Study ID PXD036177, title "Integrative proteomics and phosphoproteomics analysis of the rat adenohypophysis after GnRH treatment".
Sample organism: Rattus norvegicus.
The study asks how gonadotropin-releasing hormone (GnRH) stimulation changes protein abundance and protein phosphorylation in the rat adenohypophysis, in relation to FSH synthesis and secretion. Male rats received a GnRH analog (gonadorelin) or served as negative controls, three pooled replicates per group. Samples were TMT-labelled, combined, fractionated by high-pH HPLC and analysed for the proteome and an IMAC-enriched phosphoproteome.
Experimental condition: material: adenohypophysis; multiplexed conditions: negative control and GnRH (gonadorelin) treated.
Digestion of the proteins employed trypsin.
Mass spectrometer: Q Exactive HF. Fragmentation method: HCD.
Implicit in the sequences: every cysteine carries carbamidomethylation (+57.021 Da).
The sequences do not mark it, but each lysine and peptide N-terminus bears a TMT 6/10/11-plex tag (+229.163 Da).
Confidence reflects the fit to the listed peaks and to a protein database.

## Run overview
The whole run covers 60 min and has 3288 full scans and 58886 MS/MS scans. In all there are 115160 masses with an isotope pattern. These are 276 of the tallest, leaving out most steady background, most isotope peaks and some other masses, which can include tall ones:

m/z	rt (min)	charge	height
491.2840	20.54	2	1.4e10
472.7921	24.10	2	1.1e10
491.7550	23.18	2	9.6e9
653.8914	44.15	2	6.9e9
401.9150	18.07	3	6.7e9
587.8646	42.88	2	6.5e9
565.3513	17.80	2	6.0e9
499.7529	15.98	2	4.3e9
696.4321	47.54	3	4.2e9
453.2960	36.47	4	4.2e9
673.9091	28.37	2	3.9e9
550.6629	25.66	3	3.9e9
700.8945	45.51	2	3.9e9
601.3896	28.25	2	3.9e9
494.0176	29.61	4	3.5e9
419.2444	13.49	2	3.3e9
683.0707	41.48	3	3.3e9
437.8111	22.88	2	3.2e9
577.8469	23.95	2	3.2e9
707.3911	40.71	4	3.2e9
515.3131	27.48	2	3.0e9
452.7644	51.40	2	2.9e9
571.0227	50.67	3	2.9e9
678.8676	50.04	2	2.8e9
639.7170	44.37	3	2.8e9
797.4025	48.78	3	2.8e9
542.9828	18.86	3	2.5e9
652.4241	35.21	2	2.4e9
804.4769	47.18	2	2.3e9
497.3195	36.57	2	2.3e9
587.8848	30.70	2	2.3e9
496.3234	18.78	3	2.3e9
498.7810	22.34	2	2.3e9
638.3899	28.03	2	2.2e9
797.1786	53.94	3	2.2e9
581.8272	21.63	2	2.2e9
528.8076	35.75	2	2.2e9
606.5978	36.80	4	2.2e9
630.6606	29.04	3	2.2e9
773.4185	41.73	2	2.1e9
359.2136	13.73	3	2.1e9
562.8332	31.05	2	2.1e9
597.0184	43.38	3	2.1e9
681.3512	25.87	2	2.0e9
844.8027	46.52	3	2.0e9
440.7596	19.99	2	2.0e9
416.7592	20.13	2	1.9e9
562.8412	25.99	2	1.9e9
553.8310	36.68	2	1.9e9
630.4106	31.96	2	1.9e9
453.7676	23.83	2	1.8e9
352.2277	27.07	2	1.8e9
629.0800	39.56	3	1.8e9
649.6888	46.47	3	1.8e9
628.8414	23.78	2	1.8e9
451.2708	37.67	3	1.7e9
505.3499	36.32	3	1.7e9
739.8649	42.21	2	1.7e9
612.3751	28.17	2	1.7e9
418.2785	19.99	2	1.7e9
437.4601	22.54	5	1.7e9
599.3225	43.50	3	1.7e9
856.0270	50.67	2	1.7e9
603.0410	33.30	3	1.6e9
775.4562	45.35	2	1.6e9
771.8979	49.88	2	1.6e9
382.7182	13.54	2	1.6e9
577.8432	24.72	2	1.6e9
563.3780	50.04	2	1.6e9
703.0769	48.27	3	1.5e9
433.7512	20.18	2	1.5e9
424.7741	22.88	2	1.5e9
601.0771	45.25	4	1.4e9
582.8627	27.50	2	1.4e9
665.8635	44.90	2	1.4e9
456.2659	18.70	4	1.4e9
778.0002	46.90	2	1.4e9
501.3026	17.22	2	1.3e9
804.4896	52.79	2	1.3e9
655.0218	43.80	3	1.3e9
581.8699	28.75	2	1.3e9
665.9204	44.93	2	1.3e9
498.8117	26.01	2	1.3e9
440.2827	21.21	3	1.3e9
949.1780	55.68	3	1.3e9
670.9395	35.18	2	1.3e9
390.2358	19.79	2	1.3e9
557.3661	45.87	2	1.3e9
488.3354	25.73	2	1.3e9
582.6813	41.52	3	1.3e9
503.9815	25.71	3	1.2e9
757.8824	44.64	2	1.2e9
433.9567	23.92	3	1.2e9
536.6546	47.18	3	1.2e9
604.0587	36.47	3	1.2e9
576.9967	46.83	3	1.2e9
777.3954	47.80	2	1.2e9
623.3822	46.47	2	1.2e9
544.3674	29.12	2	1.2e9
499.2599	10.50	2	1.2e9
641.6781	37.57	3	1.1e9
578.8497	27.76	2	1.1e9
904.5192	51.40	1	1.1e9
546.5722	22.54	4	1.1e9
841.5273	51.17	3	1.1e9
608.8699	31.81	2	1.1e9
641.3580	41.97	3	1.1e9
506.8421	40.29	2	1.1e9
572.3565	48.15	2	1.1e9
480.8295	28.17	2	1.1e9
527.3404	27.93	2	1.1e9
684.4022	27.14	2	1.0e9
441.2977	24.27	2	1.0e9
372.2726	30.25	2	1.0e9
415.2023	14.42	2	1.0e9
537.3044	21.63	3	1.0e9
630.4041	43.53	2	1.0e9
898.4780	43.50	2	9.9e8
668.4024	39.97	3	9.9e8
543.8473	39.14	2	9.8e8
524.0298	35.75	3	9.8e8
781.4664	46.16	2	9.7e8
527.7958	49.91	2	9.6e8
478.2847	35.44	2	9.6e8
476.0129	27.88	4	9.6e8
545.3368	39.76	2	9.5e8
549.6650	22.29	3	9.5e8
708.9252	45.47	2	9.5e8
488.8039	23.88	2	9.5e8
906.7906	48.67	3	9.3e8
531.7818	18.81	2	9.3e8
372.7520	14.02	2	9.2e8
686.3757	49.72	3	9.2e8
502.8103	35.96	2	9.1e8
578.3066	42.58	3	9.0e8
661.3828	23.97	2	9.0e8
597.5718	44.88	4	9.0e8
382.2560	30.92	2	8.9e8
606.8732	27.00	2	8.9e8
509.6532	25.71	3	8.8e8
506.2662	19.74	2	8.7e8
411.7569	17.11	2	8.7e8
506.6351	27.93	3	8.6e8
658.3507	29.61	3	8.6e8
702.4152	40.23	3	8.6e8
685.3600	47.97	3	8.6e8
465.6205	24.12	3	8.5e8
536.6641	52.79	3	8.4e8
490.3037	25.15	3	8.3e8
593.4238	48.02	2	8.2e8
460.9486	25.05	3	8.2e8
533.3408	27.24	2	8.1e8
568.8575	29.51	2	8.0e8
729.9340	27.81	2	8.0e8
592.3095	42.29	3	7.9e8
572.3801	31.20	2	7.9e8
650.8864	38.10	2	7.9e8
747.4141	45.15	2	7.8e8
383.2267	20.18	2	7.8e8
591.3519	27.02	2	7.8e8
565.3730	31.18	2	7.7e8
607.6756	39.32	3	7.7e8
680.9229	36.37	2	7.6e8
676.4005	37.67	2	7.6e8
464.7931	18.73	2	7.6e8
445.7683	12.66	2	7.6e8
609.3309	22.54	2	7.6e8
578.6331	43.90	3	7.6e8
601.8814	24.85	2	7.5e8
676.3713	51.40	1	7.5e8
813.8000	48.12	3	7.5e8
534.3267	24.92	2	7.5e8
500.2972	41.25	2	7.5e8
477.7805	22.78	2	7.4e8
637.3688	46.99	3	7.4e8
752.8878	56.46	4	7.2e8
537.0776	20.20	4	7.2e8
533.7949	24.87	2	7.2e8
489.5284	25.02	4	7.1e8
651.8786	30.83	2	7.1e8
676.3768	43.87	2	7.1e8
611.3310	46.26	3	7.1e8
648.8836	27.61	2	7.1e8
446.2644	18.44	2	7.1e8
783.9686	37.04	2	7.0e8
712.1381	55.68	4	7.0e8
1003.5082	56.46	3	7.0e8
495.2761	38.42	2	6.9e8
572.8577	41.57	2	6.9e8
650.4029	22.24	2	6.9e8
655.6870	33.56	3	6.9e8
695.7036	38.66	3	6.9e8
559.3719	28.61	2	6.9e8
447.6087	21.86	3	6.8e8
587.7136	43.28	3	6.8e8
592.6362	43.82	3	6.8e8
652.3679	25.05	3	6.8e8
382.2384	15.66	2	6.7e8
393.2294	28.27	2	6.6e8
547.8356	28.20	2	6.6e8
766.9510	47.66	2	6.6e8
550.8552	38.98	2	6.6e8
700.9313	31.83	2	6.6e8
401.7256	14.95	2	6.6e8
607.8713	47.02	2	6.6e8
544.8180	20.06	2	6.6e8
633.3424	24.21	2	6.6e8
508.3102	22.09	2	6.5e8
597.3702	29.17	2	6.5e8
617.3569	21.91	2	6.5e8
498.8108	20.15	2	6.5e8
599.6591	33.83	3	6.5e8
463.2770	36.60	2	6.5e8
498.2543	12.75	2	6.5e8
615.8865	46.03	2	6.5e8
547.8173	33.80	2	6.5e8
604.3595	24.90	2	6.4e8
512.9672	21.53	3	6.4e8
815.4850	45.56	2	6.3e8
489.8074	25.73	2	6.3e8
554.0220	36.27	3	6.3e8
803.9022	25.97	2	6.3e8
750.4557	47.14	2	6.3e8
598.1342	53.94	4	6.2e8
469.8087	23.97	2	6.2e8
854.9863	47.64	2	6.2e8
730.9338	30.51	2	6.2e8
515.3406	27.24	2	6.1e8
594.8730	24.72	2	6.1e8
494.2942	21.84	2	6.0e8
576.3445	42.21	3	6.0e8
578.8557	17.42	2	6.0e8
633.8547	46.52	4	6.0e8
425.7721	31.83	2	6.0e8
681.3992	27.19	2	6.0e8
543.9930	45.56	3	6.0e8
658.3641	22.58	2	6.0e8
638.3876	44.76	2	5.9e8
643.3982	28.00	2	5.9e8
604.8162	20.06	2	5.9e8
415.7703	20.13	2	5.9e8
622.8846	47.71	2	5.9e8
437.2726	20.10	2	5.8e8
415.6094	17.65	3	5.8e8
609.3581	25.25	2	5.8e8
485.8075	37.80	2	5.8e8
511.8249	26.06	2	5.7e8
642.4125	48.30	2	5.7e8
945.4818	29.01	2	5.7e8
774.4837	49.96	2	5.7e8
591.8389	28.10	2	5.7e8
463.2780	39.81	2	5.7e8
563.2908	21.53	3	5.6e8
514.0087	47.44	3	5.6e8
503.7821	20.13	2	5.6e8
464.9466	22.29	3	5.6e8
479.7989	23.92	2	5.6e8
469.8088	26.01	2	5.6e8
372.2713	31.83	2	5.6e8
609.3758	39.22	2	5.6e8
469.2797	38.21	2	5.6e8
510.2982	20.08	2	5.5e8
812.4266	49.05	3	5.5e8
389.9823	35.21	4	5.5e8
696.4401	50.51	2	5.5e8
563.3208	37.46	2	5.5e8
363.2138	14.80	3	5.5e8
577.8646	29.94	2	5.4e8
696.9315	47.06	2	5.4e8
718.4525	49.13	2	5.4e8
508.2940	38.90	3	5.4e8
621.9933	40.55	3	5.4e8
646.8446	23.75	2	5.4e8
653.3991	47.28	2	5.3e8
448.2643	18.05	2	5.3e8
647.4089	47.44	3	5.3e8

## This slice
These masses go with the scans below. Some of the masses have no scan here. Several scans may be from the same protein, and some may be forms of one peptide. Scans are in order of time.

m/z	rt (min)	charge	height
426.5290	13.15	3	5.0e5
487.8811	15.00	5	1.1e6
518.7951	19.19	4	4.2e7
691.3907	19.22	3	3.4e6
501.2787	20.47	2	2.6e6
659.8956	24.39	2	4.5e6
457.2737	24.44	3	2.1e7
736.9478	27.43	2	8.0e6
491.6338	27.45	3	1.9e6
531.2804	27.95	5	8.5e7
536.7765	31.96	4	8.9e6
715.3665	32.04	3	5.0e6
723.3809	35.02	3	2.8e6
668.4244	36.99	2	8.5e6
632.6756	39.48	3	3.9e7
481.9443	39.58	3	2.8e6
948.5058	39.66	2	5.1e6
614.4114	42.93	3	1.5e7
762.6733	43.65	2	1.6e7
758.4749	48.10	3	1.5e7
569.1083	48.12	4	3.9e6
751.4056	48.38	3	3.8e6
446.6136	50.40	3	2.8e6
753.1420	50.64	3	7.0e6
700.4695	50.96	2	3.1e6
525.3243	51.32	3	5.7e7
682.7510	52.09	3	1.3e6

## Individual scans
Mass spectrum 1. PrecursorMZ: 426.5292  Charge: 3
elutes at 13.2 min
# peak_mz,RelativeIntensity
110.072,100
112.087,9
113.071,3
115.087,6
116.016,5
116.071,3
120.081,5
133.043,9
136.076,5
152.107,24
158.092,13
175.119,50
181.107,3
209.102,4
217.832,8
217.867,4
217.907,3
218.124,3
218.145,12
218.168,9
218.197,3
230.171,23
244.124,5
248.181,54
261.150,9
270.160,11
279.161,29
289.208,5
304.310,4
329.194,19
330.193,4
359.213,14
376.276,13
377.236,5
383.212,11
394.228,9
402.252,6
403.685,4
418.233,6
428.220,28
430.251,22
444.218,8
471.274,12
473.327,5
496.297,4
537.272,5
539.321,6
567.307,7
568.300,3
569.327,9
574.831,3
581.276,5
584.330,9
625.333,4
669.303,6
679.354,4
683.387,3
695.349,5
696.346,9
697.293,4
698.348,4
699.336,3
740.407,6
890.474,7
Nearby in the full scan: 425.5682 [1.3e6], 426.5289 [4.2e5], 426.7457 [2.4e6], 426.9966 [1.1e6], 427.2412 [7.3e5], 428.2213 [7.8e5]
Marked peaks:
- y(1) +R, 175.119
- y(3) +GP, 329.194
- y(4) +D, 444.218
- y(5) +H, 581.276
- b(1) +F, 377.236
- b(2) +C, 537.272
- b(3) +C, 697.293
- y(1)-NH3, 158.092
- a(3), 669.303
- immonium H, 110.072
- immonium R-NH3, 112.087
- immonium F, 120.081
- immonium C(cam), 133.043
- whole tag, 230.171
Candidates:
1. FCCHDGPR (prob. 80%)
2. something else (prob. 20%)
From: Shisa family member 8 (Shisa8, A0A8I6AMC5), if the peptide is right

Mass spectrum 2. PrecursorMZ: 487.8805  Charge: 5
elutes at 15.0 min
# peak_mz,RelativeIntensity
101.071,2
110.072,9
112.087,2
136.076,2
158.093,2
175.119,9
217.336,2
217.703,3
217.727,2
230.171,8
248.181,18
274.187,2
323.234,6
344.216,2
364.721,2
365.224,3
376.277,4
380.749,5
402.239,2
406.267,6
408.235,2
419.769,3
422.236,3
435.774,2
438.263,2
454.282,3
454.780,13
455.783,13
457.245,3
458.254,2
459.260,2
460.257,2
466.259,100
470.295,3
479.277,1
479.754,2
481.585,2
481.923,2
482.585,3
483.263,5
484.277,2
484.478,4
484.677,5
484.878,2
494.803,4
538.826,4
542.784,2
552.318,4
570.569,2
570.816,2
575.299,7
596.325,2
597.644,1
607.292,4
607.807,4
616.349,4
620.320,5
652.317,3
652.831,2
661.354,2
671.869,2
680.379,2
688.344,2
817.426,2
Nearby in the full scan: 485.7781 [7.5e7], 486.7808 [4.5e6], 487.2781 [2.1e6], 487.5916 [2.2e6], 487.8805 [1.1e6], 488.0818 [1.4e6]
Marked peaks:
- y(1) +R, 175.119
- y(3) 2+ +LK, 323.234
- y(4) 2+ +D, 380.749
- y(5) 2+ +D, 438.263
- y(6) 2+ +I, 494.803
- y(7) 2+ +D, 552.318
- y(8) 2+ +Q, 616.349
- y(9) 2+ +Q, 680.379
- b(3) 2+ +KNH, 419.769
- b(4) 2+ +T, 470.295
- b(5) 2+ +H, 538.826
- b(6) 3+ +Q, 402.239
- b(8) 3+ +QD, 483.263
- b(11) 3+ +IDD, 597.644
- y(1)-NH3, 158.093
- y(9)-NH3 2+, 671.869
- parent-H2O 5+, 484.277
- parent-NH3 5+, 484.478
- immonium Q, 101.071
- immonium H, 110.072
- immonium R-NH3, 112.087
- whole tag, 230.171
- parent-NH3 5+ 13C, 484.677
- parent-NH3 5+ 13C2, 484.878
Candidates:
1. KNHTHQQDIDDLKR (prob. 80%)
2. KNHTHQQDLDDLKR (prob. 20%)
The sequence fits with Ile and with Leu.
From: Protein max (Max, P52164)

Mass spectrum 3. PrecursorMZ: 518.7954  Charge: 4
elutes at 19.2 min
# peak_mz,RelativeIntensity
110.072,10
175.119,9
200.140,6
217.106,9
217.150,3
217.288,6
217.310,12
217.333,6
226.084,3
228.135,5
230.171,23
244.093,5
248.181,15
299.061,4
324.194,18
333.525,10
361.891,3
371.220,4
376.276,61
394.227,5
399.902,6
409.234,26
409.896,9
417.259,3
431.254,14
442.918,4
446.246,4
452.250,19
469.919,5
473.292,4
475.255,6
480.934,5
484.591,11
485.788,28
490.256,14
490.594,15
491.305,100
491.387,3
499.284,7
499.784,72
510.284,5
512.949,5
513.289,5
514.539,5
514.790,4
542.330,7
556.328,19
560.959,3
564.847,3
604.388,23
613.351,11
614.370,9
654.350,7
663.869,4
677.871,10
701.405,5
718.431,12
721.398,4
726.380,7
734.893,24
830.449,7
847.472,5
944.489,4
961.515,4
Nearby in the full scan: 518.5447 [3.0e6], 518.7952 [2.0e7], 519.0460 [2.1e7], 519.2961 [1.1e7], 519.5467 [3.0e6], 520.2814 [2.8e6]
Marked peaks:
- y(1) +K, 376.276
- y(2) +D, 491.305
- y(3) +I, 604.388
- y(4) +N, 718.431
- y(5) +E, 847.472
- y(6) +N, 961.515
- b(3) 2+ +KNC, 431.254
- b(4) 2+ +H, 499.784
- b(4) 3+, 333.525
- b(5) 2+ +L, 556.328
- b(5) 3+, 371.220
- b(6) 2+ +N, 613.351
- b(6) 3+, 409.234
- b(7) 2+ +E, 677.871
- b(7) 3+, 452.250
- b(8) 2+ +N, 734.893
- y(2)-H2O, 473.292
- y(4)-NH3, 701.405
- y(5)-NH3, 830.449
- y(6)-NH3, 944.489
- b(8)-NH3 2+, 726.380
- parent-NH3 4+, 514.539
- LN-CO internal, 200.140
- NE-H2O internal, 226.084
- LN internal, 228.135
- NE internal, 244.093
- immonium H, 110.072
- whole tag, 230.171
- parent-NH3 4+ 13C, 514.790
Candidates:
1. KNCHLNENIDK (prob. 99%)
From: Isopentenyl-diphosphate Delta-isomerase 1 (Idi1, O35760)

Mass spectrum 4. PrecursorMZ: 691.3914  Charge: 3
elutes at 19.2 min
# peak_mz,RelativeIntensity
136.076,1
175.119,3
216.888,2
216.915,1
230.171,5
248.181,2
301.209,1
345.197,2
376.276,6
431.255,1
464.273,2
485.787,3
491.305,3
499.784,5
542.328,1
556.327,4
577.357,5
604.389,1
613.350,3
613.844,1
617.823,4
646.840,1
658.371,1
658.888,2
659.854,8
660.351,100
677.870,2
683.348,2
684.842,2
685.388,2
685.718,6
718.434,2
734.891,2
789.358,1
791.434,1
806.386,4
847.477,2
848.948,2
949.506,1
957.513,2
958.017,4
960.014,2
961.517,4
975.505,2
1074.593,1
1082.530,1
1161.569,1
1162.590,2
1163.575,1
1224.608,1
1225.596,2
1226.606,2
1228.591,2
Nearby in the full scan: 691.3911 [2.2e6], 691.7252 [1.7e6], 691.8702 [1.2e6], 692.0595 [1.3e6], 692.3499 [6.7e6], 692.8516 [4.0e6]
Same neutral mass as scan 3, at another charge and at about the same time. The peaks in common include that scan's b(7) 2+, b(8) 2+, y(1), y(2), y(3), y(4), y(5) and y(6).
Marked peaks:
- y(1) +K, 376.276
- y(2) +D, 491.305
- y(3) +I, 604.389
- y(4) +N, 718.434
- y(5) +E, 847.477
- y(6) +N, 961.517
- y(7) +L, 1074.593
- b(3) 2+ +KNC, 431.255
- b(4) 2+ +H, 499.784
- b(5) 2+ +L, 556.327
- b(6) 2+ +N, 613.350
- b(7) 2+ +E, 677.870
- b(8) 2+ +N, 734.891
- b(9) 2+ +I, 791.434
- b(10) 2+ +D, 848.948
- parent-H2O 3+, 685.388
- parent-NH3 3+, 685.718
- whole tag, 230.171
Candidates:
1. KNCHLNENIDK (prob. 99%)
From: Isopentenyl-diphosphate Delta-isomerase 1 (Idi1, O35760)

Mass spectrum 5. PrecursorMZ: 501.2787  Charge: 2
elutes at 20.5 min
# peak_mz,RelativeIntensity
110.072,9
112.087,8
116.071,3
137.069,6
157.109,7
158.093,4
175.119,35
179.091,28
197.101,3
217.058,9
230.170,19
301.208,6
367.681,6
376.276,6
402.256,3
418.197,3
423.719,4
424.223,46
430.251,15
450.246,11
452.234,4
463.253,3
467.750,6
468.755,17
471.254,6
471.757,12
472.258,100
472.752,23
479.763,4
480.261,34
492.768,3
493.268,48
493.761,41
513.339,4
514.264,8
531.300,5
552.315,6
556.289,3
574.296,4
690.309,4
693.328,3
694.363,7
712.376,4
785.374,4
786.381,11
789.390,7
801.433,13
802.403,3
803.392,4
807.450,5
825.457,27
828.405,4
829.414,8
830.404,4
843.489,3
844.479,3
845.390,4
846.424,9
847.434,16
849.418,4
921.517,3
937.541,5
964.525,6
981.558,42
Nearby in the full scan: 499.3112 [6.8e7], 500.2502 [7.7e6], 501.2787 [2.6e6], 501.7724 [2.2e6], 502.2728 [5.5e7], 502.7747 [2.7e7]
Marked peaks: -
Candidates: unidentified

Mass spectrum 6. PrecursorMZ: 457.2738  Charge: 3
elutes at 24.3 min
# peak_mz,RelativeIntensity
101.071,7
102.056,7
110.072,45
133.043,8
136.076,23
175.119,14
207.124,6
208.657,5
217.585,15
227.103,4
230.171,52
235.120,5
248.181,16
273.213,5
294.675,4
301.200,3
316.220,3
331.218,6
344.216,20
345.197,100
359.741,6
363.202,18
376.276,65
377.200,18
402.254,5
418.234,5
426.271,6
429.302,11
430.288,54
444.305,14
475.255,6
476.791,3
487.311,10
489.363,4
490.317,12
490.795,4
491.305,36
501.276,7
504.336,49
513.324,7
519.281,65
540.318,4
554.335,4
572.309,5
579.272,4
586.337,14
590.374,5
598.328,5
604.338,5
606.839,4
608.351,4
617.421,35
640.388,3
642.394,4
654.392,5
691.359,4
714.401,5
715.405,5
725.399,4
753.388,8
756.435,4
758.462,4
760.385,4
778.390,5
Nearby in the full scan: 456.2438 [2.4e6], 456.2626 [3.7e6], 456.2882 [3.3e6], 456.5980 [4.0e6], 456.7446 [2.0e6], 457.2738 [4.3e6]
Marked peaks:
- y(1) +K, 376.276
- y(2) +Q, 504.336
- y(3) +L, 617.421
- y(5) 2+ +PH, 426.271
- y(6) 2+ +T, 476.791
- b(2) +MG, 418.234
- b(3) +T, 519.281
- b(5) +PH, 753.388
- b(5) 2+, 377.200
- y(2)-NH3, 487.311
- b(3)-H2O, 501.276
- b(4)-H2O, 598.328
- a(5), 725.399
- immonium Q, 101.071
- immonium H, 110.072
- whole tag, 230.171
Candidates:
1. MGTPHLQK (prob. 95%)
From: Dynamin-2 (Dnm2, P39052) (or a close relative)

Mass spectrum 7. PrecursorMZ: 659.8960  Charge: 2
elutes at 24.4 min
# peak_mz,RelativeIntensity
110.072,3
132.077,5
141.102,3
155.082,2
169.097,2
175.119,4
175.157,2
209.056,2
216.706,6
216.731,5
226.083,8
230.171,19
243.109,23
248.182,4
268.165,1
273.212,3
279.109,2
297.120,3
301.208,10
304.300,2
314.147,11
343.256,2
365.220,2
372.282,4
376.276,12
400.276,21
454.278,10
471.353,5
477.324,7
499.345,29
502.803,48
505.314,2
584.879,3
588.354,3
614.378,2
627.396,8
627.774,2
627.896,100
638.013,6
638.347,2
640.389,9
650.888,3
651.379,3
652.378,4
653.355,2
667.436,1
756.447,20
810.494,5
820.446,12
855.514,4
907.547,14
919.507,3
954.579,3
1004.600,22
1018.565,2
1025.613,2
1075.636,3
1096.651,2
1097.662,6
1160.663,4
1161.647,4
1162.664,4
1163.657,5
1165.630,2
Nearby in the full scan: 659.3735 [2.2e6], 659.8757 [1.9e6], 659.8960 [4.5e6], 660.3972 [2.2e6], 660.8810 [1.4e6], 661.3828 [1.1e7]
Marked peaks:
- y(1) +K, 376.276
- y(2) +E, 505.314
- y(5) +PAM(ox), 820.446
- y(6) +V, 919.507
- b(1) +A, 301.208
- b(2) +V, 400.276
- b(3) +V, 499.345
- b(5) +PA, 667.436
- y(3)-CH4SO, 588.354
- y(5)-CH4SO, 756.447
- y(6)-CH4SO, 855.514
- y(7)-CH4SO, 954.579
- a(1), 273.212
- a(2), 372.282
- a(3), 471.353
- parent-CH4SO 2+, 627.896
- parent-H2O 2+, 650.888
- parent-NH3 2+, 651.379
- VPA internal, 268.165
- whole tag, 230.171
Candidates:
1. AVVPAM(ox)EK (prob. 99%)
From: Dehydrogenase/reductase SDR family member 4 (Dhrs4, Q8VID1)

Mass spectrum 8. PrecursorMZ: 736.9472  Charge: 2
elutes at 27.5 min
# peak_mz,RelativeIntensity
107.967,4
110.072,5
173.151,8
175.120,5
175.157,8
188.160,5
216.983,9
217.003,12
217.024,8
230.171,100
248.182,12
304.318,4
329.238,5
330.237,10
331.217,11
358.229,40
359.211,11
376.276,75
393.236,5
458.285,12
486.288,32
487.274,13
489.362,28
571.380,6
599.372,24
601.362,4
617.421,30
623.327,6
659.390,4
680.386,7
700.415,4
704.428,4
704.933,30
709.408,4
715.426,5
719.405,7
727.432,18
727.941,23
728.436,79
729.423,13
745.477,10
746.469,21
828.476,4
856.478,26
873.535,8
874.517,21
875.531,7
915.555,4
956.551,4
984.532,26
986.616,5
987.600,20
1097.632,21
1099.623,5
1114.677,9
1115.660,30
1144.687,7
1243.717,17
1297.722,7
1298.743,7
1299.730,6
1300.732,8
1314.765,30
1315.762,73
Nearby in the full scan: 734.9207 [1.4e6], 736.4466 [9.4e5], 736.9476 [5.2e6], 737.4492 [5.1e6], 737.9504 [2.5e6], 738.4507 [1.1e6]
Marked peaks:
- y(1) +K, 376.276
- y(2) +L, 489.362
- y(3) +Q, 617.421
- y(4) +E, 746.469
- y(5) +Q, 874.517
- y(6) +L, 987.600
- y(7) +Q, 1115.660
- b(1) +Q, 358.229
- b(2) +Q, 486.288
- b(3) +L, 599.372
- b(4) +Q, 727.432
- b(5) +E, 856.478
- b(6) +Q, 984.532
- b(7) +L, 1097.632
- y(4)-NH3, 729.423
- b(4)-H2O, 709.408
- a(1), 330.237
- a(2), 458.285
- a(3), 571.380
- a(5), 828.476
- parent-H2O 2+, 727.941
- parent-NH3 2+, 728.436
- whole tag, 230.171
Candidates:
1. QQLQEQLK (prob. 99%)
From: E3 ubiquitin-protein ligase LRSAM1 (Lrsam1, A0A8I6AEY5)

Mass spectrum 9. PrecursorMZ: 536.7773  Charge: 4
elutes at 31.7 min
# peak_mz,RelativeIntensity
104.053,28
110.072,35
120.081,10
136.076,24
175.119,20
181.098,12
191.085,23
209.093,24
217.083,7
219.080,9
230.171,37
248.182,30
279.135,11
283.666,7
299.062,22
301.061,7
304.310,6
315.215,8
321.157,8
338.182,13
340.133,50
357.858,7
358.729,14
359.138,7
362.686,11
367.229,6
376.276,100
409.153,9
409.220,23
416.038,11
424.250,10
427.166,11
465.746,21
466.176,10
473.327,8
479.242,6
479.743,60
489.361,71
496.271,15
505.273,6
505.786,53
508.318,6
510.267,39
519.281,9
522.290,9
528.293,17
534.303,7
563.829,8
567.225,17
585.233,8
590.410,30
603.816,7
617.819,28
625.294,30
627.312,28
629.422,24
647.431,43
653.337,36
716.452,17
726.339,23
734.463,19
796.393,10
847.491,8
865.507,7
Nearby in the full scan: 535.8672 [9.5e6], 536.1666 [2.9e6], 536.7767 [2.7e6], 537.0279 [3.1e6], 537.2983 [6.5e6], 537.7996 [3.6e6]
Marked peaks:
- y(1) +R, 175.119
- y(2) +Y, 338.182
- y(3) +A, 409.220
- y(4) +T, 510.267
- y(5) +D, 625.294
- y(6) +T, 726.339
- b(1) +H, 367.229
- b(2) +E, 496.271
- b(3) +M, 627.312
- b(4) 2+ +P, 362.686
- b(6) 2+ +PH, 479.743
- b(7) 3+ +I, 357.858
- b(8) 2+ +Y, 617.819
- b(9) 2+ +A, 653.337
- y(2)-NH3, 321.157
- immonium M, 104.053
- immonium H, 110.072
- immonium Y, 136.076
- whole tag, 230.171
Candidates:
1. HEMPPHIYAITDTAYR (prob. 99%)
From: Myosin-9 (Myh9, Q62812)

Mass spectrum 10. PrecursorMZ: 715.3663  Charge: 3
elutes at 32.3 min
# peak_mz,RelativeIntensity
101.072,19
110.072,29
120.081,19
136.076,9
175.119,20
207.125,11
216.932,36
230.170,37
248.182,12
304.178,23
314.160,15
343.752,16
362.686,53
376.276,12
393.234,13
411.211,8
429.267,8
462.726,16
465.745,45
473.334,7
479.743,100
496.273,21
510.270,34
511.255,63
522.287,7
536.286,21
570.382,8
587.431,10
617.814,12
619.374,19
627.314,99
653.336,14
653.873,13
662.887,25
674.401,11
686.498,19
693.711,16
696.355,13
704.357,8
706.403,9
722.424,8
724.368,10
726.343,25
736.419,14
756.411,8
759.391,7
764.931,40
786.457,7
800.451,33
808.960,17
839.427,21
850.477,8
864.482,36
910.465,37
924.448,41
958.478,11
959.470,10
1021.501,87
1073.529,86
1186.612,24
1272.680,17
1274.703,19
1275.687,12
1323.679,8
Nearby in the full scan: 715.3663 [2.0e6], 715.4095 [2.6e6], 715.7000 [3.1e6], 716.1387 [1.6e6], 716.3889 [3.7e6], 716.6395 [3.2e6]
The same neutral mass as scan 9, at another charge. Recurring here: scan 9's b(3), b(4) 2+, b(6) 2+, b(8) 2+, b(9) 2+, y(1), y(4) and y(6).
Marked peaks:
- y(1) +R, 175.119
- y(4) +TAY, 510.270
- y(6) +TD, 726.343
- y(7) +I, 839.427
- y(8) +A, 910.465
- y(9) +Y, 1073.529
- y(10) +I, 1186.612
- y(11) +H, 1323.679
- y(13) 2+ +PP, 759.391
- b(2) +HE, 496.273
- b(3) +M, 627.314
- b(3) 2+, 314.160
- b(4) +P, 724.368
- b(4) 2+, 362.686
- b(5) 2+ +P, 411.211
- b(6) +H, 958.478
- b(6) 2+, 479.743
- b(7) 2+ +I, 536.286
- b(8) 2+ +Y, 617.814
- b(9) 2+ +A, 653.336
- immonium H, 110.072
- immonium Y, 136.076
- whole tag, 230.170
Candidates:
1. HEMPPHIYAITDTAYR (prob. 99%)
From: Myosin-9 (Myh9, Q62812)

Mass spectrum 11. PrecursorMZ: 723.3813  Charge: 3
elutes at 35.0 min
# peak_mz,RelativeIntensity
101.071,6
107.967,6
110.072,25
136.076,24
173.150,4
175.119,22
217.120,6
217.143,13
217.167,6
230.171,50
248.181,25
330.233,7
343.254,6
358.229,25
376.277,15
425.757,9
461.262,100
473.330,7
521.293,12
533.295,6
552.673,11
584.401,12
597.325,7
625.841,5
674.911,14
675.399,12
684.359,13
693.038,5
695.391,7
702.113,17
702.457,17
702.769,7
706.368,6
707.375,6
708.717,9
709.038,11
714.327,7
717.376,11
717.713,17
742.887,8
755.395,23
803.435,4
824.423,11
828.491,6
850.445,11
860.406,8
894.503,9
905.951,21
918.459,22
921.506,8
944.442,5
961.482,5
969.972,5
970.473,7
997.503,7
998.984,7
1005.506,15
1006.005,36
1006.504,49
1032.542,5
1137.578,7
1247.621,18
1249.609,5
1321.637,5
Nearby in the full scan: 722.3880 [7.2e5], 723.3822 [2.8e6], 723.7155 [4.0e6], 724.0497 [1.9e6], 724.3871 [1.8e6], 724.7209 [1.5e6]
Marked peaks:
- y(1) +R, 175.119
- y(5), 921.506
- y(5) 2+, 461.262
- y(7) +TD, 1137.578
- y(8) 2+ +L, 625.841
- y(9) 2+ +Y, 707.375
- y(10) 2+ +A, 742.887
- y(11) 2+ +Y, 824.423
- y(12) 2+ +Y, 905.951
- b(1) +Q, 358.229
- b(2) +Y, 521.293
- b(3) +Y, 684.359
- b(4) +A, 755.395
- b(5) +Y, 918.459
- b(8) +LTD, 1247.621
- b(12) 2+, 997.503
- y(4)-NH3, 803.435
- a(1), 330.233
- parent-H2O 3+, 717.376
- parent-NH3 3+, 717.713
- immonium Q, 101.071
- immonium Y, 136.076
- whole tag, 230.171
Candidates:
1. QYYAYLTDTQCKR (prob. 99%)
From: Phosphatidylserine synthase 1 (Ptdss1, Q5PQL5)

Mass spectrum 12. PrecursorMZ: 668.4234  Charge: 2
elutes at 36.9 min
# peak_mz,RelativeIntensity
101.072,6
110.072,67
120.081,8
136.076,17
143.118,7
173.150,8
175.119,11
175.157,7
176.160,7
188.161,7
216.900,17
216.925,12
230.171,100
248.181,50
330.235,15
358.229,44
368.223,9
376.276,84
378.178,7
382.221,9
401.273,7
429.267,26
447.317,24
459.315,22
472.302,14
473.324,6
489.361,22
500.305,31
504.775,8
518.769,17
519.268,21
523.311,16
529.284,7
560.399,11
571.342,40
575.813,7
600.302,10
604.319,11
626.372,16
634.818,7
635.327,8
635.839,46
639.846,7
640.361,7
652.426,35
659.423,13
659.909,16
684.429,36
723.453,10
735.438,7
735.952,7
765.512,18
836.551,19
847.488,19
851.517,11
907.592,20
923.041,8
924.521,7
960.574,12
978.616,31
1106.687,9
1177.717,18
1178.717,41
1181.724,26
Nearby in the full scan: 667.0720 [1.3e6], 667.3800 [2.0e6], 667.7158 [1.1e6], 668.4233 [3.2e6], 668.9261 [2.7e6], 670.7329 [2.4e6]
Marked peaks:
- y(1) +K, 376.276
- y(2) +L, 489.361
- y(3) +Y, 652.426
- y(4) +I, 765.512
- y(5) +A, 836.551
- y(6) +A, 907.592
- y(7) +A, 978.616
- b(1) +Q, 358.229
- b(2) +A, 429.267
- b(3) +A, 500.305
- b(4) +A, 571.342
- b(5) +I, 684.429
- b(6) +Y, 847.488
- b(7) +L, 960.574
- a(1), 330.235
- a(2), 401.273
- a(3), 472.302
- parent-H2O 2+, 659.423
- parent-NH3 2+, 659.909
- immonium Q, 101.072
- immonium Y, 136.076
- whole tag, 230.171
Candidates:
1. QAAAIYLK (prob. 99%)
From: Importin 8 (Ipo8, A0A0G2K6J6)

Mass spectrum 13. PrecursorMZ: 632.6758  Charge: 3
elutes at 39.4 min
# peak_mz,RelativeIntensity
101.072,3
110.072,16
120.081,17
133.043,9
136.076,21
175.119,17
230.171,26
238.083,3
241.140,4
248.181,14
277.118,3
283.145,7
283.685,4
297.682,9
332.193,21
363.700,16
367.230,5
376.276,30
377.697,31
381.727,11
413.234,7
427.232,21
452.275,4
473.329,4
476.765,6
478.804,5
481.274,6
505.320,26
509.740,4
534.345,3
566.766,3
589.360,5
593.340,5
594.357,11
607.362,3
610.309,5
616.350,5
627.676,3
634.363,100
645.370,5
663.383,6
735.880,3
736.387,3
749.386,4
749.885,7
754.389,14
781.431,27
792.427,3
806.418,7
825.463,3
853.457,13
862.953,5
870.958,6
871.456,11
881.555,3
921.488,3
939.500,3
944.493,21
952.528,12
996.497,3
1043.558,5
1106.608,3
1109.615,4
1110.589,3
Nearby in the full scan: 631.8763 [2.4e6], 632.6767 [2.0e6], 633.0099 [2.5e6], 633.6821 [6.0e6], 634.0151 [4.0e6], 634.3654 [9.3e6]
Marked peaks:
- y(1) +K, 376.276
- y(2) +E, 505.320
- y(3) +E, 634.363
- y(4) +F, 781.431
- y(5) +Y, 944.493
- y(6) +V, 1043.558
- b(1) +H, 367.230
- b(2) +N, 481.274
- b(2) 2+, 241.140
- b(3) +L, 594.357
- b(3) 2+, 297.682
- b(4) +C, 754.389
- b(4) 2+, 377.697
- b(5) +V, 853.457
- b(5) 2+, 427.232
- b(6) +V, 952.528
- b(6) 2+, 476.765
- y(3)-H2O, 616.350
- a(5), 825.463
- FE internal, 277.118
- immonium H, 110.072
- immonium F, 120.081
- immonium C(cam), 133.043
- immonium Y, 136.076
- whole tag, 230.171
Candidates:
1. HNLCVVYFEEK (prob. 99%)
From: Protein O-mannosyl-transferase TMTC3 (Tmtc3, A6IG92)

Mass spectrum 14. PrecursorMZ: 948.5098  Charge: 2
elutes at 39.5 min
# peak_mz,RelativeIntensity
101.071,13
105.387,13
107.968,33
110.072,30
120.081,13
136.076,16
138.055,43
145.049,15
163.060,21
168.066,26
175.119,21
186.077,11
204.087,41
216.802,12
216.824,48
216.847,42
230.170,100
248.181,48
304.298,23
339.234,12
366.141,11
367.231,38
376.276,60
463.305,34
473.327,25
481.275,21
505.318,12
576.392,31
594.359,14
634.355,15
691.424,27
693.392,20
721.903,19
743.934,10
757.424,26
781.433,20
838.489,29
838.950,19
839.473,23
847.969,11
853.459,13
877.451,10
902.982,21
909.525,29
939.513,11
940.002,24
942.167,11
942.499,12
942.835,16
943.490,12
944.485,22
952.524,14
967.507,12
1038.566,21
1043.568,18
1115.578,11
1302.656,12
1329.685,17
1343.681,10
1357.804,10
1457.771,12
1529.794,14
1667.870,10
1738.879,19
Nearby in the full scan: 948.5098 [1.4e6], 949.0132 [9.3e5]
The same neutral mass as scan 13, in a different charge state and at about the same time. Shared peaks include scan 13's b(5), b(6), y(1), y(2), y(3), y(4), y(5) and y(6).
Marked peaks:
- y(1) +K, 376.276
- y(2) +E, 505.318
- y(3) +E, 634.355
- y(4) +F, 781.433
- y(5) +Y, 944.485
- y(6) +V, 1043.568
- y(8) +CV, 1302.656
- y(10) +NL, 1529.794
- b(1) +H, 367.231
- b(2) +N, 481.275
- b(3) +L, 594.359
- b(5) +CV, 853.459
- b(6) +V, 952.524
- b(7) +Y, 1115.578
- a(1), 339.234
- parent-H2O 2+, 939.513
- parent-NH3 2+, 940.002
- immonium H, 110.072
- immonium F, 120.081
- immonium Y, 136.076
- whole tag, 230.170
Candidates:
1. HNLCVVYFEEK (prob. 99%)
From: Protein O-mannosyl-transferase TMTC3 (Tmtc3, A6IG92)
Probable second peptide in the scan: KQTIENSQGAYQEAFDISK, 3+, precursor 948.85. Ions: y(3) 576.392, y(4) 691.424, y(5) 838.489, y(6) 909.525, y(7) 1038.566, y(9) 1329.685

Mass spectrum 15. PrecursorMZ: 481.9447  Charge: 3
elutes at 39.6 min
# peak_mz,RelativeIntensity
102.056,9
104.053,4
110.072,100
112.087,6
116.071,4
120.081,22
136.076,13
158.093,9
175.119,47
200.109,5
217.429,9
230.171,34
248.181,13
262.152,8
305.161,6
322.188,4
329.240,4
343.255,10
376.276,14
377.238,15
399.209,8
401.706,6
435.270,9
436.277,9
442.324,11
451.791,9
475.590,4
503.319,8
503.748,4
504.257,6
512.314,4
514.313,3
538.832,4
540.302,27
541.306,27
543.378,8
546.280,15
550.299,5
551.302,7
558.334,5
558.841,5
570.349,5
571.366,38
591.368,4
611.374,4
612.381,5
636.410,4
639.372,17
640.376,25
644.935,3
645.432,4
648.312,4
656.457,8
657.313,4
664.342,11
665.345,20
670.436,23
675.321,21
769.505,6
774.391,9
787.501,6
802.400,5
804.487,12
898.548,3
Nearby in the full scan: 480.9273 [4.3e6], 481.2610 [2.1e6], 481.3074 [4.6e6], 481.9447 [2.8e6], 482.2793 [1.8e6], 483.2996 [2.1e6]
Marked peaks:
- y(1) +R, 175.119
- y(2) +S, 262.152
- y(3) +H, 399.209
- y(3) 2+, 200.109
- y(4) +F, 546.280
- y(5) +E, 675.321
- y(6) +V, 774.391
- b(1) +L, 343.255
- b(2) +V, 442.324
- b(3) +E, 571.366
- b(4) +V, 670.436
- b(5) +V, 769.505
- b(6) +E, 898.548
- y(1)-NH3, 158.093
- y(5)-H2O, 657.313
- immonium E, 102.056
- immonium H, 110.072
- immonium R-NH3, 112.087
- immonium F, 120.081
- whole tag, 230.171
Candidates:
1. LVEVVEFHSR (prob. 99%)
From: 40S small subunit processome assembly factor 1 (Fsaf1, Q3KRF3)
Probable second peptide in the scan: FYVHNDIFR, 3+, precursor 480.59. Ions: y(2) 322.188, y(3) 435.270, b(2) 540.302, y(4) 550.299, b(3) 639.372, y(5) 664.342

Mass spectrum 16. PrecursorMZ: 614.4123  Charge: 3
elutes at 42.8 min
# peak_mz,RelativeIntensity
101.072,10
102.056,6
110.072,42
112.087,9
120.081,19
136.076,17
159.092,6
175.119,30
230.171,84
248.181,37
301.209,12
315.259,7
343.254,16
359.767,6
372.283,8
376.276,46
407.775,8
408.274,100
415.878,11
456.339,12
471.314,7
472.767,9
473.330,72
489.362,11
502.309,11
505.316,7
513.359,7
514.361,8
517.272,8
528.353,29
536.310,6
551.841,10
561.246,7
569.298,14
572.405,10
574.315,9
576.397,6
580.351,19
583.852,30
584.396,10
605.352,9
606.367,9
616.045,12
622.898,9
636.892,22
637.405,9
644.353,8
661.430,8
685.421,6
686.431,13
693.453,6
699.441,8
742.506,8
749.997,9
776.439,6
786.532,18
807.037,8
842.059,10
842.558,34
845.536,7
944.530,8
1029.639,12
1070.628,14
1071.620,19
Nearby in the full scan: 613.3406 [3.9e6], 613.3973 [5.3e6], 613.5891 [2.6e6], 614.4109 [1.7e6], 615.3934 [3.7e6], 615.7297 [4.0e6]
Marked peaks:
- y(1) +K, 376.276
- y(2) +L, 489.362
- y(3) +S, 576.397
- y(5) +PL, 786.532
- y(6) 2+ +K, 572.405
- y(8) 2+ +NQ, 693.453
- y(9) 2+ +L, 749.997
- b(1) +L, 343.254
- b(2) +L, 456.339
- b(5) 2+ +NQK, 528.353
- a(1), 315.259
- immonium Q, 101.072
- whole tag, 230.171
Candidates:
1. LLNQKPLSLK (prob. 99%)
From: E3 ubiquitin-protein ligase LRSAM1 (Lrsam1, A0A8I6AEY5)

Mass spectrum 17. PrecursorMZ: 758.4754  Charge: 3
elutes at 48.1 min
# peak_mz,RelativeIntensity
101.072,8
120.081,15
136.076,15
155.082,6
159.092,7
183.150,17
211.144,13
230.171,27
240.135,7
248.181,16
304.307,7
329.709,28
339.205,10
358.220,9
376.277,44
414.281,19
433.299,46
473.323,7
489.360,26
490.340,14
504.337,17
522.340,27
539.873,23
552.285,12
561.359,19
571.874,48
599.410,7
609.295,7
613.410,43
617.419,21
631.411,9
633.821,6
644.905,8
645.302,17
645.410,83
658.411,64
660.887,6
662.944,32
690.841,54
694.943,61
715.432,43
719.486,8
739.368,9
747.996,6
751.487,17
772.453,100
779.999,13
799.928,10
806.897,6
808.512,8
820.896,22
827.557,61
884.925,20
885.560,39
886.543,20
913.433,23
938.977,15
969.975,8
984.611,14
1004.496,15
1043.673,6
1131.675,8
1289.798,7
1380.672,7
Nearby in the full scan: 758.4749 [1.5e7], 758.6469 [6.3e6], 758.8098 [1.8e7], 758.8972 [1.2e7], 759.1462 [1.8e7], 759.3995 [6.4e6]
Marked peaks:
- y(1) +K, 376.277
- y(2) +G, 433.299
- y(3) +A, 504.337
- y(4) +G, 561.359
- y(5) +P, 658.411
- y(5) 2+, 329.709
- y(6) +G, 715.432
- y(6) 2+, 358.220
- y(7) +G, 772.453
- y(9) +VL, 984.611
- y(10) +F, 1131.675
- b(5), 1043.673
- b(5) 2+, 522.340
- b(6) 2+ +V, 571.874
- b(7) 2+ +F, 645.410
- b(8) 2+ +V, 694.943
- b(9) 2+ +L, 751.487
- b(10) 2+ +G, 779.999
- b(11) 2+ +G, 808.512
- GP internal, 155.082
- PL-CO internal, 183.150
- PL internal, 211.144
- immonium F, 120.081
- whole tag, 230.171
Candidates:
1. M(ox)KPLVVFVLGGPGAGK (prob. 99%)
From: UMP-CMP kinase (Cmpk1, Q4KM73)

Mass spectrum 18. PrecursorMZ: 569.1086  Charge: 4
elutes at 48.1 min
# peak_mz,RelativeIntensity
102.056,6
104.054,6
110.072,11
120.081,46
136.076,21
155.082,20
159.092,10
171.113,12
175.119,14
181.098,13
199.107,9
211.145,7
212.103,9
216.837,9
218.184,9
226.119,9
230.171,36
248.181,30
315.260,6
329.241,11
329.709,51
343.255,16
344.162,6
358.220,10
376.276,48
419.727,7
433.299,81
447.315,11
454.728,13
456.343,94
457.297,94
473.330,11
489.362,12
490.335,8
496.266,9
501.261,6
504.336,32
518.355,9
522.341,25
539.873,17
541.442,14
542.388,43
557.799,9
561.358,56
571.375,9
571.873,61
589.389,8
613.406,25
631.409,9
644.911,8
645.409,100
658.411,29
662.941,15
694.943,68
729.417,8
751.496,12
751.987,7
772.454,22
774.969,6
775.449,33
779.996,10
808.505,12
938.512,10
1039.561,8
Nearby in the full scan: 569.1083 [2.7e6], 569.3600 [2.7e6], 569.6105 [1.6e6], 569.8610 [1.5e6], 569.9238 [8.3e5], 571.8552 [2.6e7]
Same neutral mass as scan 17, in a different charge state and at about the same time. Recurring here: that scan's y(1), y(2), y(3), y(4), y(5), y(5) 2+, y(6) 2+ and y(7).
Marked peaks:
- y(1) +K, 376.276
- y(2) +G, 433.299
- y(3) +A, 504.336
- y(4) +G, 561.358
- y(5) +P, 658.411
- y(5) 2+, 329.709
- y(6) 2+ +G, 358.220
- y(7) +G, 772.454
- b(5) 2+, 522.341
- b(6) 2+ +V, 571.873
- b(7) 2+ +F, 645.409
- b(8) 2+ +V, 694.943
- b(10) 2+ +LG, 779.996
- b(11) 2+ +G, 808.505
- GP internal, 155.082
- LG internal, 171.113
- PL internal, 211.145
- GGP internal, 212.103
- PGA internal, 226.119
- immonium M, 104.054
- immonium F, 120.081
- whole tag, 230.171
Candidates:
1. M(ox)KPLVVFVLGGPGAGK (prob. 99%)
From: UMP-CMP kinase (Cmpk1, Q4KM73)

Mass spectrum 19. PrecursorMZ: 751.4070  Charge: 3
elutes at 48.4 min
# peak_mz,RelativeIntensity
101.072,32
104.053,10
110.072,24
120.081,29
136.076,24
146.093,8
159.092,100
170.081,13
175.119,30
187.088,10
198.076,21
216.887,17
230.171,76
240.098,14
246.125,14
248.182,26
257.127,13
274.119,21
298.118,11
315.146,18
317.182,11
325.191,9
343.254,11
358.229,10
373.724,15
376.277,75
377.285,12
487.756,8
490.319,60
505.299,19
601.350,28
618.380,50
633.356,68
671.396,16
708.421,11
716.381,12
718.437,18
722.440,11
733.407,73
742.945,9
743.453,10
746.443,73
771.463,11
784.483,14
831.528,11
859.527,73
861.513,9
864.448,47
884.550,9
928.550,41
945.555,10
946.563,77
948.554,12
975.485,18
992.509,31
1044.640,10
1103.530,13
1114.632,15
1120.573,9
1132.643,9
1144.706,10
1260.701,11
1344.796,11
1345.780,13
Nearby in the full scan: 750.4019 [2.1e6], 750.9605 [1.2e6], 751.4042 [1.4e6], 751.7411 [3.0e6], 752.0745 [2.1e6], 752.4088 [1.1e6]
Marked peaks:
- y(1) +K, 376.277
- y(2) +N, 490.319
- y(3) +Q, 618.380
- y(4) +D, 733.407
- y(5) +M, 864.448
- y(6) +Q, 992.509
- y(7) +Q, 1120.573
- b(2) +FQ, 505.299
- b(3) +Q, 633.356
- b(4) +I, 746.443
- b(5) +L, 859.527
- b(6) +S, 946.563
- b(7) +W, 1132.643
- b(8) +Q, 1260.701
- y(3)-NH3, 601.350
- y(4)-NH3, 716.381
- y(6)-NH3, 975.485
- y(6)-H2O 2+, 487.756
- y(7)-NH3, 1103.530
- b(6)-H2O, 928.550
- b(7)-H2O, 1114.632
- a(5), 831.528
- SW-CO internal, 246.125
- QQ internal, 257.127
- SW internal, 274.119
- WQ internal, 315.146
- immonium Q, 101.072
- immonium M, 104.053
- immonium F, 120.081
- immonium W, 159.092
- whole tag, 230.171
Candidates:
1. FQQILSWQQMDQNK (prob. 99%)
From: E3 ubiquitin-protein ligase LRSAM1 (Lrsam1, A0A8I6AEY5)

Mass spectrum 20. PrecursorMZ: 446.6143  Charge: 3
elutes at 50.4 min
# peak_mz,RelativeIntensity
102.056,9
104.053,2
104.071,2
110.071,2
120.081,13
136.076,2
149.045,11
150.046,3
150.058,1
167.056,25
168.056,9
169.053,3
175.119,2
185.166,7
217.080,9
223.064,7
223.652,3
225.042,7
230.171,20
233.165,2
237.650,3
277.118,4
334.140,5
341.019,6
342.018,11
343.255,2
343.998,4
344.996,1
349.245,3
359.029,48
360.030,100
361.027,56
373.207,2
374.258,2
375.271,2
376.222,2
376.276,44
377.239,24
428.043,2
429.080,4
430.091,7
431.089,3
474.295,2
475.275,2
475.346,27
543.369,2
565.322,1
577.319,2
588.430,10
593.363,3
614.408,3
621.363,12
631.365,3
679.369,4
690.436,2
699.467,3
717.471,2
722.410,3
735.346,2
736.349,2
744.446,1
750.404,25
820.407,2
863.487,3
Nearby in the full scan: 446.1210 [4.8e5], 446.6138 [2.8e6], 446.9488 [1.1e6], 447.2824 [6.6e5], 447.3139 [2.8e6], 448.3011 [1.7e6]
Marked peaks:
- y(1) +K, 376.276
- y(2) +V, 475.346
- y(3) +I, 588.430
- y(4) +E, 717.471
- b(1) +F, 377.239
- b(2) +P, 474.295
- b(3) +F, 621.363
- b(4) +E, 750.404
- b(5) +I, 863.487
- y(4)-H2O, 699.467
- a(1), 349.245
- a(3), 593.363
- a(4), 722.410
- immonium E, 102.056
- immonium F, 120.081
- whole tag, 230.171
Candidates:
1. FPFEIVK (prob. 55%)
2. FPFELVK (prob. 40%)
The sequence fits with Ile and with Leu.
From: Dynamin-2 (Dnm2, P39052) (or a close relative)

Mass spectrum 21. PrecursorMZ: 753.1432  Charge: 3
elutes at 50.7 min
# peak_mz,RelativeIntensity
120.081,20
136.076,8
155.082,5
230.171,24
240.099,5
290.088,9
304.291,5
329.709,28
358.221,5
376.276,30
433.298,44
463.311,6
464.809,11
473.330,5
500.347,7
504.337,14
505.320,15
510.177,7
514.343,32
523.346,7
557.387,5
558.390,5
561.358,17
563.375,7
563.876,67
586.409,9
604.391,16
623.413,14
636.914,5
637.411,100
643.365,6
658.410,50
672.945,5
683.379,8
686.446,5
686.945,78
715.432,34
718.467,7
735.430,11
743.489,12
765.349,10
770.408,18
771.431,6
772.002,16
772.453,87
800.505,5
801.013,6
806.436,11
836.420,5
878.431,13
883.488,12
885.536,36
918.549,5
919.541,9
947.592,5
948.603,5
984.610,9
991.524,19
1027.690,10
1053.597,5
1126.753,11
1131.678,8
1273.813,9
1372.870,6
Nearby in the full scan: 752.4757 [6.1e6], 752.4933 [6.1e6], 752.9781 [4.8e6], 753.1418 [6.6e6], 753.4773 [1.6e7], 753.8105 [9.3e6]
Compared with scan 17, the neutral mass is about 16.00 Da lighter. Recurring here: that scan's y(4), y(5), y(5) 2+, y(6), y(6) 2+, y(7), y(9) and y(10). Moved by the same mass, divided by the ion's charge: that scan's b(5) to 1027.690, b(5) 2+ to 514.343, b(6) 2+ to 563.876, b(7) 2+ to 637.411, b(8) 2+ to 686.945.
Marked peaks:
- y(1) +K, 376.276
- y(2) +G, 433.298
- y(3) +A, 504.337
- y(4) +G, 561.358
- y(5) +P, 658.410
- y(5) 2+, 329.709
- y(6) +G, 715.432
- y(6) 2+, 358.221
- y(7) +G, 772.453
- y(8) +L, 885.536
- y(9) +V, 984.610
- y(10) +F, 1131.678
- b(2) +MK, 718.467
- b(4) 2+ +PL, 464.809
- b(5) +V, 1027.690
- b(5) 2+, 514.343
- b(6) +V, 1126.753
- b(6) 2+, 563.876
- b(7) +F, 1273.813
- b(7) 2+, 637.411
- b(8) +V, 1372.870
- b(8) 2+, 686.945
- b(9) 2+ +L, 743.489
- b(10) 2+ +G, 772.002
- b(11) 2+ +G, 800.505
- GP internal, 155.082
- immonium F, 120.081
- whole tag, 230.171
- b(11) 2+ 13C, 801.013
Candidates:
1. MKPLVVFVLGGPGAGK (prob. 99%)
From: UMP-CMP kinase (Cmpk1, Q4KM73)

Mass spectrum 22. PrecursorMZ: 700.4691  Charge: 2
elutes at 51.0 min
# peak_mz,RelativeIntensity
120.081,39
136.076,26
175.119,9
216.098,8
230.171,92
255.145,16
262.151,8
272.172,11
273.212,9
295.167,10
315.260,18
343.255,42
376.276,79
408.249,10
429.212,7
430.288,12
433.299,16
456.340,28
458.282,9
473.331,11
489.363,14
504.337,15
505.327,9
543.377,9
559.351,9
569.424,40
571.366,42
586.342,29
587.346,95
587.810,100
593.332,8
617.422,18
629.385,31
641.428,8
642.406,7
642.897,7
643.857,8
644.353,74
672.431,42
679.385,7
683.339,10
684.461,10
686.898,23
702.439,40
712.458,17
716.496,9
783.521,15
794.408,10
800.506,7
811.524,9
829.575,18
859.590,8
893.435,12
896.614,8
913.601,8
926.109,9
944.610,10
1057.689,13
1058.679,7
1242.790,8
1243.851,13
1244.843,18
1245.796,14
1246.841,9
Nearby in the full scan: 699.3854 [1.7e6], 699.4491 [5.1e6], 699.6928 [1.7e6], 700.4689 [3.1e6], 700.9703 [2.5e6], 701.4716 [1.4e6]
Marked peaks:
- y(1) +K, 376.276
- y(2) +Q, 504.337
- y(3) +L, 617.422
- y(4) +V, 716.496
- y(5) +L, 829.575
- y(6) +D, 944.610
- y(7) +I, 1057.689
- b(1) +I, 343.255
- b(2) +I, 456.340
- b(3) +D, 571.366
- b(4) +L, 684.461
- b(5) +V, 783.521
- b(6) +L, 896.614
- a(1), 315.260
- a(3), 543.377
- whole tag, 230.171
Candidates:
1. IIDLVLQK (prob. 99%)
From: Importin 8 (Ipo8, A0A0G2K6J6)

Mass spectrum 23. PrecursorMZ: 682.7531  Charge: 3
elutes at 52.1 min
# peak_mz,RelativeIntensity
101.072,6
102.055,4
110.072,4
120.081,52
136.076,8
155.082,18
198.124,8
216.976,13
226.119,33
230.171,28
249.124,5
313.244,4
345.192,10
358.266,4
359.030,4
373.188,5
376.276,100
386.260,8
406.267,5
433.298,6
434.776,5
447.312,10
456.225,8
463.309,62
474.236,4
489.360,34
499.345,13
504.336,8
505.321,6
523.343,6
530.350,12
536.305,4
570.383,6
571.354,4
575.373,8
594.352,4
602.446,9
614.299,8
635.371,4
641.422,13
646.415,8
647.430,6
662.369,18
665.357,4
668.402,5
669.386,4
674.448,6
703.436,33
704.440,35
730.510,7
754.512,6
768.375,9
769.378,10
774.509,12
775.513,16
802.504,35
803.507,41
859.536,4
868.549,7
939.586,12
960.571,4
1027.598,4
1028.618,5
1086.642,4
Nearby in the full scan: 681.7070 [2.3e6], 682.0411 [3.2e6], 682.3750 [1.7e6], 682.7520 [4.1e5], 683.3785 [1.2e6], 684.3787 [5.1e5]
Marked peaks: -
Candidates: unidentified

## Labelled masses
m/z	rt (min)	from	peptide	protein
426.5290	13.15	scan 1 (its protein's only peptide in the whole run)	FCCHDGPR (uncertain)	Shisa8, if the peptide is right (rests on one peptide)
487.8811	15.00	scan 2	KNHTHQQDIDDLKR (I or L uncertain)	Max
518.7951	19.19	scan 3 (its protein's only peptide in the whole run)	KNCHLNENIDK	Idi1 (rests on one peptide)
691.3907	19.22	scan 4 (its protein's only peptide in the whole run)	KNCHLNENIDK	Idi1 (rests on one peptide)
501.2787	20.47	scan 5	unknown	-
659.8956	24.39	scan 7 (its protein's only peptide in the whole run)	AVVPAM(ox)EK	Dhrs4 (rests on one peptide)
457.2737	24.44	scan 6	MGTPHLQK	Dnm2 (or a close relative)
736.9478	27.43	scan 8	QQLQEQLK	Lrsam1
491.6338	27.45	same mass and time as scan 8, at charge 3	QQLQEQLK	Lrsam1
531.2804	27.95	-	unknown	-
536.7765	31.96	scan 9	HEMPPHIYAITDTAYR	Myh9
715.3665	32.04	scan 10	HEMPPHIYAITDTAYR	Myh9
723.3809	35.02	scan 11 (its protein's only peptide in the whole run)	QYYAYLTDTQCKR	Ptdss1 (rests on one peptide)
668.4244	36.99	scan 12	QAAAIYLK	Ipo8
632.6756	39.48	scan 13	HNLCVVYFEEK	Tmtc3
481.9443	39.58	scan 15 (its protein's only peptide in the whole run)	LVEVVEFHSR	Fsaf1 (rests on one peptide)
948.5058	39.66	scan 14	HNLCVVYFEEK	Tmtc3
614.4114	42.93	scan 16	LLNQKPLSLK	Lrsam1
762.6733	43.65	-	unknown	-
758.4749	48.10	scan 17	M(ox)KPLVVFVLGGPGAGK	Cmpk1
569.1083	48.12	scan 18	M(ox)KPLVVFVLGGPGAGK	Cmpk1
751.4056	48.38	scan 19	FQQILSWQQMDQNK	Lrsam1
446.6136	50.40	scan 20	FPFEIVK (I or L uncertain)	Dnm2 (or a close relative)
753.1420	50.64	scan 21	MKPLVVFVLGGPGAGK	Cmpk1
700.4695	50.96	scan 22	IIDLVLQK	Ipo8
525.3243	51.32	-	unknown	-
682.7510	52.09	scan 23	unknown	-

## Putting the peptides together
- Scans 6 and 20: 2 peptides of Dynamin-2 (Dnm2, P39052). These scans cover residues 272-279 and 370-376 of its 870 residues. Each could also come from a close relative.
- Scans 8, 16 and 19: 3 peptides of E3 ubiquitin-protein ligase LRSAM1 (Lrsam1, A0A8I6AEY5). These scans cover residues 322-329, 428-441 and 555-564 of its 727 residues.
- Scans 12 and 22: 2 peptides of Importin 8 (Ipo8, A0A0G2K6J6). These scans cover residues 54-61 and 639-646 of its 1009 residues.